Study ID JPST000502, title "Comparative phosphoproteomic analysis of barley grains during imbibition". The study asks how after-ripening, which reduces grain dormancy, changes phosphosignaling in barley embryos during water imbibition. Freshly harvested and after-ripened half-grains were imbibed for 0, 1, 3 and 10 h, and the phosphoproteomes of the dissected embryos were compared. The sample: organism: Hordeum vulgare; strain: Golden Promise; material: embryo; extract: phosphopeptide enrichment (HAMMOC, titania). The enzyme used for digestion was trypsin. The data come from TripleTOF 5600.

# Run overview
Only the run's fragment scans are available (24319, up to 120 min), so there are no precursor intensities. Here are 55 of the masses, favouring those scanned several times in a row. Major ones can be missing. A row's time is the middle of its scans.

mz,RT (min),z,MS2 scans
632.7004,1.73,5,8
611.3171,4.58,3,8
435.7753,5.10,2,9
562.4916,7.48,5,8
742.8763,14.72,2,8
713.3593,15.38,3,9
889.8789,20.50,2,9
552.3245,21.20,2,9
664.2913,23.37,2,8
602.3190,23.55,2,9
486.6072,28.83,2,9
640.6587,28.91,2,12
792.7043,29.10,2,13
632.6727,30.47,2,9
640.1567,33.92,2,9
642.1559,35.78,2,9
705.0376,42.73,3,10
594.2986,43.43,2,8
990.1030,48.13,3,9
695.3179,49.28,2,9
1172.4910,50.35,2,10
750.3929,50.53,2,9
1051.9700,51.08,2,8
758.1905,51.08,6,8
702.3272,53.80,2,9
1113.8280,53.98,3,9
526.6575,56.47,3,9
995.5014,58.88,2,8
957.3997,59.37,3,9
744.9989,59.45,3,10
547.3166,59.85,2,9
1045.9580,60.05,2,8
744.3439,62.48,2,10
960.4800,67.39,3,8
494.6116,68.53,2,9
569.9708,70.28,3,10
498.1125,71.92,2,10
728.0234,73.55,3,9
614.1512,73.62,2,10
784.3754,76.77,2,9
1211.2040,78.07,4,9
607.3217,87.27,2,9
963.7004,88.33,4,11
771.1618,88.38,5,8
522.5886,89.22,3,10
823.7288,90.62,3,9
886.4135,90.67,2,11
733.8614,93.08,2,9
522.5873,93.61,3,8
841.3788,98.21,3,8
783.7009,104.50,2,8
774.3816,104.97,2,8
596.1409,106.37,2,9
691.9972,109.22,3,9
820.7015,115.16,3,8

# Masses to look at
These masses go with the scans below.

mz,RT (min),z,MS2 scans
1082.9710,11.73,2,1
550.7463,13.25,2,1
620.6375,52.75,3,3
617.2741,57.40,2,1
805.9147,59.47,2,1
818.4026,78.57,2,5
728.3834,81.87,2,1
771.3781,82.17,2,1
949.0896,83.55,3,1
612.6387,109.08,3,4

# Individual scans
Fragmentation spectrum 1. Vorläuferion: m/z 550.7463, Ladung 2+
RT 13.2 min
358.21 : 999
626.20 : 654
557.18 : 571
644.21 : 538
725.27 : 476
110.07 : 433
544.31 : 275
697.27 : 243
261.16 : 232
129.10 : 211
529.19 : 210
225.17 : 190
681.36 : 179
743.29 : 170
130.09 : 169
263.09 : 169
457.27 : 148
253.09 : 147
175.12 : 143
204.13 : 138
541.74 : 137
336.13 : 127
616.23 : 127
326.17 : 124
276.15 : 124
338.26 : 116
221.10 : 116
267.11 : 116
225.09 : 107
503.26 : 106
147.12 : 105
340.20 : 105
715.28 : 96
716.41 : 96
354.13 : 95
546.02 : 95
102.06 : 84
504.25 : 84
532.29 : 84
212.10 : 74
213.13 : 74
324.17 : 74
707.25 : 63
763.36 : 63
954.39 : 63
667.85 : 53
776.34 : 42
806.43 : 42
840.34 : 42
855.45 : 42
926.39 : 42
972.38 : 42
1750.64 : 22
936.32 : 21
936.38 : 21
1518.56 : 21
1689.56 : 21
Possible peptides:
  RT[+79.9663]RWC[+57.0215]GGK, probability 0.30
  KIC[+57.0215]S[+79.9663]SSPNK, probability 0.15
  KIC[+57.0215]SSS[+79.9663]PNK, probability 0.10
Identified fragments (first sequence): 129.10 = y(1)-H2O, 130.09 = y(1)-NH3, 204.13 = y(2), 261.16 = y(3), 541.74 = p-H2O 2+, 763.36 = y(6), 840.34 = b(5), 936.38 = b(7)-H2O

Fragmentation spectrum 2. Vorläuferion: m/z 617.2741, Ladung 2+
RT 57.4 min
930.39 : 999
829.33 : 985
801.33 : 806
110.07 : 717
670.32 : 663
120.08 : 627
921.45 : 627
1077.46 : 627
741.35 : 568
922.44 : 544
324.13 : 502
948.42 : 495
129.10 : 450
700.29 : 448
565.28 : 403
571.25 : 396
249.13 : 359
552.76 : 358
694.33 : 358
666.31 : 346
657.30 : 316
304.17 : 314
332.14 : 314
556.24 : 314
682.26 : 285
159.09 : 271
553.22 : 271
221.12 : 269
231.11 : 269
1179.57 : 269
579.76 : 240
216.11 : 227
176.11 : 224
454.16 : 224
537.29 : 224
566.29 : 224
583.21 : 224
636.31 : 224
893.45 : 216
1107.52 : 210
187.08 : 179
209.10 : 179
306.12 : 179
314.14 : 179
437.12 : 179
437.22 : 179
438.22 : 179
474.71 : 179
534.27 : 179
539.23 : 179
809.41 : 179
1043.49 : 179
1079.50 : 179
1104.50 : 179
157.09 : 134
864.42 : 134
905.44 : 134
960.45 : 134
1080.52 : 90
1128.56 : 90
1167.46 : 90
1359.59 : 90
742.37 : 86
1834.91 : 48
Possible peptides:
  GVFTFVC[+305.0682]R, probability 0.85
Identified fragments: 120.08 = imm F, 129.10 = a(2), 304.17 = b(3), 534.27 = b(5)-H2O, 539.23 = y(6) 2+, 579.76 = y(7)-H2O 2+, 583.21 = y(2), 682.26 = y(3), 829.33 = y(4), 930.39 = y(5), 1077.46 = y(6)

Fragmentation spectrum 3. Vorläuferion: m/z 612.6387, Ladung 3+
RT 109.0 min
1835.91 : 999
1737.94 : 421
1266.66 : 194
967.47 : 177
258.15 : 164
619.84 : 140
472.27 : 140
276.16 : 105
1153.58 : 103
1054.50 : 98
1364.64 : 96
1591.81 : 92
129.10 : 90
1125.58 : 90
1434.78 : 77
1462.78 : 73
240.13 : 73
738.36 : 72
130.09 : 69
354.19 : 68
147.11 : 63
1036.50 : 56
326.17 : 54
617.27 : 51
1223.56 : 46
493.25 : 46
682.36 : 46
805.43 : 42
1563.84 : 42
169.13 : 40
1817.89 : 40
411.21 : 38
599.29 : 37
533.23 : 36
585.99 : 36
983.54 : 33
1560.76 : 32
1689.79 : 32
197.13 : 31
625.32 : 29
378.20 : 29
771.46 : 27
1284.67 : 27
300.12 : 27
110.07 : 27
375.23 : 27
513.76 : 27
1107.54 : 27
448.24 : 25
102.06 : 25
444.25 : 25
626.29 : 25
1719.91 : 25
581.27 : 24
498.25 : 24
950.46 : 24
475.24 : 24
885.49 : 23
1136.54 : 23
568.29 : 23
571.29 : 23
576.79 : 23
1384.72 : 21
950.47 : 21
Possible peptides:
  RAGS[+79.9663]GSTRPDSVLPVEK, probability 0.80
  RAGSGS[+79.9663]TRPDSVLPVEK, probability 0.15
Positional isomers that this scan does not fully resolve.
Identified fragments (first sequence): 102.06 = imm E, 129.10 = y(1)-H2O, 130.09 = y(1)-NH3, 147.11 = y(1), 258.15 = y(2)-H2O, 276.16 = y(2), 300.12 = int PDS, 326.17 = int PVE, 354.19 = b(4)-H3PO4, 375.23 = y(3), 378.20 = b(8)-H3PO4 2+, 411.21 = b(5)-H3PO4, 472.27 = y(4), 498.25 = b(6)-H3PO4, 533.23 = b(10) 2+, 599.29 = b(7)-H3PO4, 617.27 = b(12)-H2O 2+, 626.29 = b(12) 2+, 682.36 = b(14)-H3PO4 2+, 771.46 = y(7), 967.47 = b(10)-H3PO4, 983.54 = y(9), 1054.50 = b(11)-H3PO4, 1153.58 = b(12)-H3PO4, 1266.66 = b(13)-H3PO4, 1364.64 = b(13), 1384.72 = y(13), 1462.78 = b(15)-H3PO4, 1560.76 = b(15), 1591.81 = b(16)-H3PO4, 1689.79 = b(16), 1835.91 = p

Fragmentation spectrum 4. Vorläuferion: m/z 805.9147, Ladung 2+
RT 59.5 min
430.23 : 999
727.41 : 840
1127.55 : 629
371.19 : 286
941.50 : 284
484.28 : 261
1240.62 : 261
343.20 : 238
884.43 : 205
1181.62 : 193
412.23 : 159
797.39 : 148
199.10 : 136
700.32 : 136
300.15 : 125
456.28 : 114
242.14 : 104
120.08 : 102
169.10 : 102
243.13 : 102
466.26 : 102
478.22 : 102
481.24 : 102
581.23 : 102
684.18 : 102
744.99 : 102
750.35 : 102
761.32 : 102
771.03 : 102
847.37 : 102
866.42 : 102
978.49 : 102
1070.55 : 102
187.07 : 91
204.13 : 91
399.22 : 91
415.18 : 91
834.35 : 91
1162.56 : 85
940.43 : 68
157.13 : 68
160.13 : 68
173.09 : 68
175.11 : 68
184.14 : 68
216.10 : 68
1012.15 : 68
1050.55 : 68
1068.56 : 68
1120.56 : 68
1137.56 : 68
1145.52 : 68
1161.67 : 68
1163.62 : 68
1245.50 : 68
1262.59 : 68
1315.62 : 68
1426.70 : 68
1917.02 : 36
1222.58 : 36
Possible peptides:
  LAGELGEDVPSLPEGK, probability 0.90
Identified fragments: 157.13 = a(2), 300.15 = int GEL, 343.20 = a(4), 371.19 = b(4), 415.18 = int LGED, 430.23 = y(4), 456.28 = a(5), 466.26 = b(5)-H2O, 484.28 = b(5), 727.41 = y(7), 866.42 = b(9)-H2O, 884.43 = b(9), 941.50 = y(9), 1070.55 = y(10), 1127.55 = y(11), 1181.62 = b(12), 1240.62 = y(12), 1426.70 = y(14)

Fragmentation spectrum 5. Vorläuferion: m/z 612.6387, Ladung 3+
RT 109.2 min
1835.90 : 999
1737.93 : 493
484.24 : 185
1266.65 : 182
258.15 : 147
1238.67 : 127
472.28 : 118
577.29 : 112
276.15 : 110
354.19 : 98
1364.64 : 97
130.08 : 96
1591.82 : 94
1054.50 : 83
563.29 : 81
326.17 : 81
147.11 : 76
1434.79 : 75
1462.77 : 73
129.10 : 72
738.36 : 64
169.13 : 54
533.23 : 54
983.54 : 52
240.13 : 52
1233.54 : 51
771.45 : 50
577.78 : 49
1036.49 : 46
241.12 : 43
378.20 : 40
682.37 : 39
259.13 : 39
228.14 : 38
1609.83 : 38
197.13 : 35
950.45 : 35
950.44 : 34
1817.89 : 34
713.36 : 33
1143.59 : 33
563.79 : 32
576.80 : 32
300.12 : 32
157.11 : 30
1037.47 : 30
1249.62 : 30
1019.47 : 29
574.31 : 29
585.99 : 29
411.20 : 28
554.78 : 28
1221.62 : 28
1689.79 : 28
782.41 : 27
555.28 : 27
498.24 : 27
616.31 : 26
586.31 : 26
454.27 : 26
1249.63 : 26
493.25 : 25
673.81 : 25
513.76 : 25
Possible peptides:
  RAGS[+79.9663]GSTRPDSVLPVEK, probability 0.65
  RAGSGS[+79.9663]TRPDSVLPVEK, probability 0.25
  RAGSGST[+79.9663]RPDSVLPVEK, probability 0.05
Positional isomers that this scan does not fully resolve.
Identified fragments (first sequence): 129.10 = y(1)-H2O, 130.08 = y(1)-NH3, 147.11 = y(1), 228.14 = b(2), 258.15 = y(2)-H2O, 259.13 = y(2)-NH3, 276.15 = y(2), 300.12 = int PDS, 326.17 = int PVE, 354.19 = b(4)-H3PO4, 378.20 = b(8)-H3PO4 2+, 454.27 = y(4)-H2O, 472.28 = y(4), 484.24 = b(10)-H3PO4 2+, 498.24 = b(6)-H3PO4, 533.23 = b(10) 2+, 577.29 = b(12)-H3PO4 2+, 673.81 = b(13)-H2O 2+, 682.37 = b(14)-H3PO4 2+, 771.45 = y(7), 950.44 = b(9), 983.54 = y(9), 1054.50 = b(11)-H3PO4, 1233.54 = b(12)-H2O, 1266.65 = b(13)-H3PO4, 1364.64 = b(13), 1462.77 = b(15)-H3PO4, 1591.82 = b(16)-H3PO4, 1689.79 = b(16), 1835.90 = p

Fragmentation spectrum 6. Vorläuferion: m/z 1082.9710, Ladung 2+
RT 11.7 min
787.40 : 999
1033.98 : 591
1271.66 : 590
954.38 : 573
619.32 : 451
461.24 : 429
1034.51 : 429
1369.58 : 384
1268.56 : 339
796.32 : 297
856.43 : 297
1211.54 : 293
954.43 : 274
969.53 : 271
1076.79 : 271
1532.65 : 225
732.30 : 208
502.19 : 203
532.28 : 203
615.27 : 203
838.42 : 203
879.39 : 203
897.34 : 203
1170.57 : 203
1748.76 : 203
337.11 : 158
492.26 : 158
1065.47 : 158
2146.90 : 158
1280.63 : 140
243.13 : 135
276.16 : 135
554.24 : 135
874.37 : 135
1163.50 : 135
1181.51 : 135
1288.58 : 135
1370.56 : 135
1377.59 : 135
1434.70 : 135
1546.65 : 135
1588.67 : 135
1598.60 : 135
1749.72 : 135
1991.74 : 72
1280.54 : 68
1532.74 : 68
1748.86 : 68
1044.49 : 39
Possible peptides:
  IESSSEYTSNLS[+79.9663]PASANATR, probability 0.99
Identified fragments: 243.13 = b(2), 461.24 = y(4), 532.28 = y(5), 615.27 = b(6)-H2O, 619.32 = y(6), 787.40 = y(8), 856.43 = y(9)-H3PO4, 879.39 = b(8)-H2O, 969.53 = y(10)-H3PO4, 1033.98 = p-H3PO4 2+, 1163.50 = y(11)-H2O, 1170.57 = y(12)-H3PO4, 1181.51 = y(11), 1211.54 = b(11), 1268.56 = y(12), 1271.66 = y(13)-H3PO4, 1377.59 = b(13)-H3PO4, 1434.70 = y(14)-H3PO4, 1532.65 = y(14), 1546.65 = b(14), 1748.76 = y(16)

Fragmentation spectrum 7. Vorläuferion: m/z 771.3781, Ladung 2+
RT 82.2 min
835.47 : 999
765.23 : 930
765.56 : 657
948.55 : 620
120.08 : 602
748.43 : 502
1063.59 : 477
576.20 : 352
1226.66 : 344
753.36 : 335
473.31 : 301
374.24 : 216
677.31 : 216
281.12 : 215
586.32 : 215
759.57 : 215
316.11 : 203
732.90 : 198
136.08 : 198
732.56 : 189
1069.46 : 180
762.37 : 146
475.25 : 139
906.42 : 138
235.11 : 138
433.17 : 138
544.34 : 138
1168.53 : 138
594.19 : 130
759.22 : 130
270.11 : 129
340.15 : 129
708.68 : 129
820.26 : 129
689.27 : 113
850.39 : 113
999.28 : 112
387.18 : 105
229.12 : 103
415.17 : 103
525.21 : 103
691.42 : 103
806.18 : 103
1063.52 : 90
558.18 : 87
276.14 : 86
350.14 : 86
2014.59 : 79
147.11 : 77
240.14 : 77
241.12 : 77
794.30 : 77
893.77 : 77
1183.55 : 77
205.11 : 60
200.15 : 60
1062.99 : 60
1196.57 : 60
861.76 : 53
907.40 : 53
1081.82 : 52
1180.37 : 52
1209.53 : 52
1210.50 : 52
Possible peptides:
  EGEYDLSGFAVGAVK, probability 0.99
Identified fragments: 120.08 = imm F, 136.08 = imm Y, 147.11 = y(1), 229.12 = int DL, 276.14 = int GFA, 316.11 = b(3), 350.14 = int GEY, 374.24 = y(4), 473.31 = y(5), 544.34 = y(6), 576.20 = b(5)-H2O, 689.27 = b(6)-H2O, 691.42 = y(7), 748.43 = y(8), 762.37 = p-H2O 2+, 835.47 = y(9), 948.55 = y(10), 1063.59 = y(11), 1069.46 = b(10), 1168.53 = b(11), 1226.66 = y(12)

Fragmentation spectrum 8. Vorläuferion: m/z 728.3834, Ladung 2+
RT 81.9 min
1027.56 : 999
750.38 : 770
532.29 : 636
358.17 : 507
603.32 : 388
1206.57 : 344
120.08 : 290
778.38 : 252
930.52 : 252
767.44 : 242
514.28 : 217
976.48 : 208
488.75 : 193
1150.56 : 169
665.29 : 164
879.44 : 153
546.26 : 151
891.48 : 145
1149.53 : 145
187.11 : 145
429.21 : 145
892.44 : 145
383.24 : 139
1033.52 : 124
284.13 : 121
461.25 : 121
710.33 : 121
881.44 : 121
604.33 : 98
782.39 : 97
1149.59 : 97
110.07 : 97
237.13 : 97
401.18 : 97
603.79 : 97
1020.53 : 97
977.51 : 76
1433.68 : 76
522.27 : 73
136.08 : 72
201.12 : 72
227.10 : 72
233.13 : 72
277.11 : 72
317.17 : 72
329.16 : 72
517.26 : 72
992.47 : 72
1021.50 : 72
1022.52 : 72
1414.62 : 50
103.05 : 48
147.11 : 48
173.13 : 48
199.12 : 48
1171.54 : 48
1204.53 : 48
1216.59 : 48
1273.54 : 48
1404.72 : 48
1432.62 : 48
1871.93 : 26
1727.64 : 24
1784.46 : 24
Possible peptides:
  [-17.0265]-QVFAPYGEVVHVK, probability 0.90
Identified fragments: 110.07 = imm H, 120.08 = imm F, 358.17 = b(3), 383.24 = y(3), 429.21 = b(4), 514.28 = y(9) 2+, 767.44 = y(7), 930.52 = y(8), 1027.56 = y(9)

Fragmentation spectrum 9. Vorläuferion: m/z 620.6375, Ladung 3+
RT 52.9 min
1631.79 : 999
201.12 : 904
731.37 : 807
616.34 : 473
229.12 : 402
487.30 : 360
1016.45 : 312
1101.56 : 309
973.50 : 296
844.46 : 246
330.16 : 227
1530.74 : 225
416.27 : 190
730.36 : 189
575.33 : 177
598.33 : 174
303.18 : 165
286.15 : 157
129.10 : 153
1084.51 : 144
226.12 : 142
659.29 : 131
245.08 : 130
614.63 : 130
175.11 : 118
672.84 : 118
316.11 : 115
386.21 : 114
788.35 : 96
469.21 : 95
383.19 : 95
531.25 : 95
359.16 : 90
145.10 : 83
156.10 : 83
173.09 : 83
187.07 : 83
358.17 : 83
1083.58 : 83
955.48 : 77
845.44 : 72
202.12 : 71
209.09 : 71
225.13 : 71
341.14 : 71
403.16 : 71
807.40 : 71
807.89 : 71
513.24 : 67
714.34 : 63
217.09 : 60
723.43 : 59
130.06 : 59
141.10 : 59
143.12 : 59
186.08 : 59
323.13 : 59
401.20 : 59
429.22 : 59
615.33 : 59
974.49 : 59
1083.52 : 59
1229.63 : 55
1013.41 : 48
Possible peptides:
  DITADDKQELDEALQR, probability 0.99
Identified fragments: 173.09 = int TA, 187.07 = int AD, 201.12 = a(2), 229.12 = b(2), 286.15 = y(2)-NH3, 303.18 = y(2), 316.11 = int DEA, 330.16 = b(3), 359.16 = int DDK, 383.19 = b(4)-H2O, 401.20 = b(4), 416.27 = y(3), 487.30 = y(4), 598.33 = y(5)-H2O, 614.63 = p-H2O 3+, 615.33 = y(10) 2+, 616.34 = y(5), 672.84 = y(11) 2+, 714.34 = y(6)-NH3, 730.36 = y(12) 2+, 731.37 = y(6), 807.40 = y(14)-H2O 2+, 807.89 = y(14)-NH3 2+, 844.46 = y(7), 955.48 = y(8)-H2O, 973.50 = y(8), 1016.45 = b(9), 1083.52 = y(9)-H2O, 1084.51 = y(9)-NH3, 1101.56 = y(9), 1229.63 = y(10), 1530.74 = y(13), 1631.79 = y(14)

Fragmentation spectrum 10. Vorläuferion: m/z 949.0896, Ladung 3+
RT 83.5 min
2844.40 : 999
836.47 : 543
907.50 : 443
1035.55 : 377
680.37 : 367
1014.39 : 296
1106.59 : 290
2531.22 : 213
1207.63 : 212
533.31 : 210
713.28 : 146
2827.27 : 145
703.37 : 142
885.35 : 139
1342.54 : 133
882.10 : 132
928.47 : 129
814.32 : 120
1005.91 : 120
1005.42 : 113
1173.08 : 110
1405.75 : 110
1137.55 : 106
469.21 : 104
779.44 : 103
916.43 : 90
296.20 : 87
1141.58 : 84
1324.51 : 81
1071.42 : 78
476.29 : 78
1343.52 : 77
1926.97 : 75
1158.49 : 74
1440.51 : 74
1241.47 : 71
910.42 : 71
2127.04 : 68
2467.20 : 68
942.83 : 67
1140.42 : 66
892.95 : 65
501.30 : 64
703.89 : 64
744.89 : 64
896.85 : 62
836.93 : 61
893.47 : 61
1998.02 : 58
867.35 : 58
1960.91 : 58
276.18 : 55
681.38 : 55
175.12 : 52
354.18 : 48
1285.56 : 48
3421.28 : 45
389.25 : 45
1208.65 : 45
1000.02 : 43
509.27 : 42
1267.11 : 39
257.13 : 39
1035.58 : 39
Possible peptides:
  DPQQDETAEGSTT[+79.9663]PTTAQAGVFGSLTR, probability 0.65
  DPQQDETAEGS[+79.9663]TTPTTAQAGVFGSLTR, probability 0.25
  DPQQDETAEGST[+79.9663]TPTTAQAGVFGSLTR, probability 0.05
Positional isomers that this scan does not fully resolve.
Identified fragments (first sequence): 175.12 = y(1), 257.13 = int QQ, 354.18 = int PQQ, 389.25 = y(3), 469.21 = b(4), 476.29 = y(4), 509.27 = y(10)-H2O 2+, 533.31 = y(5), 680.37 = y(6), 703.37 = y(14) 2+, 713.28 = b(6), 744.89 = y(15)-H3PO4 2+, 779.44 = y(7), 814.32 = b(7), 836.47 = y(8), 867.35 = b(8)-H2O, 885.35 = b(8), 907.50 = y(9), 916.43 = y(18) 2+, 1014.39 = b(9), 1035.55 = y(10), 1071.42 = b(10), 1106.59 = y(11), 1140.42 = b(11)-H2O, 1207.63 = y(12), 1241.47 = b(12)-H2O, 1342.54 = b(13)-H3PO4, 1405.75 = y(14), 1440.51 = b(13), 1960.91 = y(19)

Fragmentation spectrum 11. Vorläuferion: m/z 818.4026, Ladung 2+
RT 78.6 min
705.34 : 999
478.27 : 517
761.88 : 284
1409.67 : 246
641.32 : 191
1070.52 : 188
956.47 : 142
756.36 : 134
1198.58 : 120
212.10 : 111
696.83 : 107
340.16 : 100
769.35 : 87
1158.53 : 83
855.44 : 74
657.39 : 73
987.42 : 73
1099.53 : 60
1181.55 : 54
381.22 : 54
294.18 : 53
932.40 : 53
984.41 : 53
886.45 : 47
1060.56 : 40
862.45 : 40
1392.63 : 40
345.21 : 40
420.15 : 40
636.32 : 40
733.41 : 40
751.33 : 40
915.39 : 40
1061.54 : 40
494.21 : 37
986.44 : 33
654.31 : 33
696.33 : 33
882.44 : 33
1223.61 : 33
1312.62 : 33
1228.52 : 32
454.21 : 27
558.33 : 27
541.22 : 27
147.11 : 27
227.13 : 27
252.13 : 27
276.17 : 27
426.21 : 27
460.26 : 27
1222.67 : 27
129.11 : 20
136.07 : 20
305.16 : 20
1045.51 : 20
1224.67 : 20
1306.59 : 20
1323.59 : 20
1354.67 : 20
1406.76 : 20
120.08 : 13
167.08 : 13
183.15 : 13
Possible peptides:
  [+42.0106]-ALPNQNTVDYPSFK, probability 0.99
Identified fragments: 120.08 = imm F, 136.07 = imm Y, 147.11 = y(1), 212.10 = int PN, 276.17 = y(2)-H2O, 294.18 = y(2), 340.16 = int PNQ, 381.22 = y(3), 454.21 = int PNQN, 460.26 = y(4)-H2O, 478.27 = y(4), 641.32 = y(5), 696.33 = y(12)-H2O 2+, 696.83 = y(12)-NH3 2+, 705.34 = y(12) 2+, 756.36 = y(6), 761.88 = y(13) 2+, 855.44 = y(7), 862.45 = b(8)-H2O, 956.47 = y(8), 1070.52 = y(9), 1158.53 = b(10), 1181.55 = y(10)-NH3, 1198.58 = y(10), 1312.62 = y(11), 1392.63 = y(12)-NH3, 1409.67 = y(12)

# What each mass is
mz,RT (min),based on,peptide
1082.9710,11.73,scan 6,IESSSEYTSNLS[+79.9663]PASANATR
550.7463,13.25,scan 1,RT[+79.9663]RWC[+57.0215]GGK (only a guess)
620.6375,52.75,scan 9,DITADDKQELDEALQR
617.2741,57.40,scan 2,GVFTFVC[+305.0682]R
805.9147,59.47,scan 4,LAGELGEDVPSLPEGK
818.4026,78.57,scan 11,[+42.0106]-ALPNQNTVDYPSFK
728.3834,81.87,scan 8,[-17.0265]-QVFAPYGEVVHVK
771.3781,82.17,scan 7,EGEYDLSGFAVGAVK
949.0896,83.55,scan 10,DPQQDETAEGSTT[+79.9663]PTTAQAGVFGSLTR (site uncertain)
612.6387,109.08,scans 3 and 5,RAGS[+79.9663]GSTRPDSVLPVEK (site uncertain)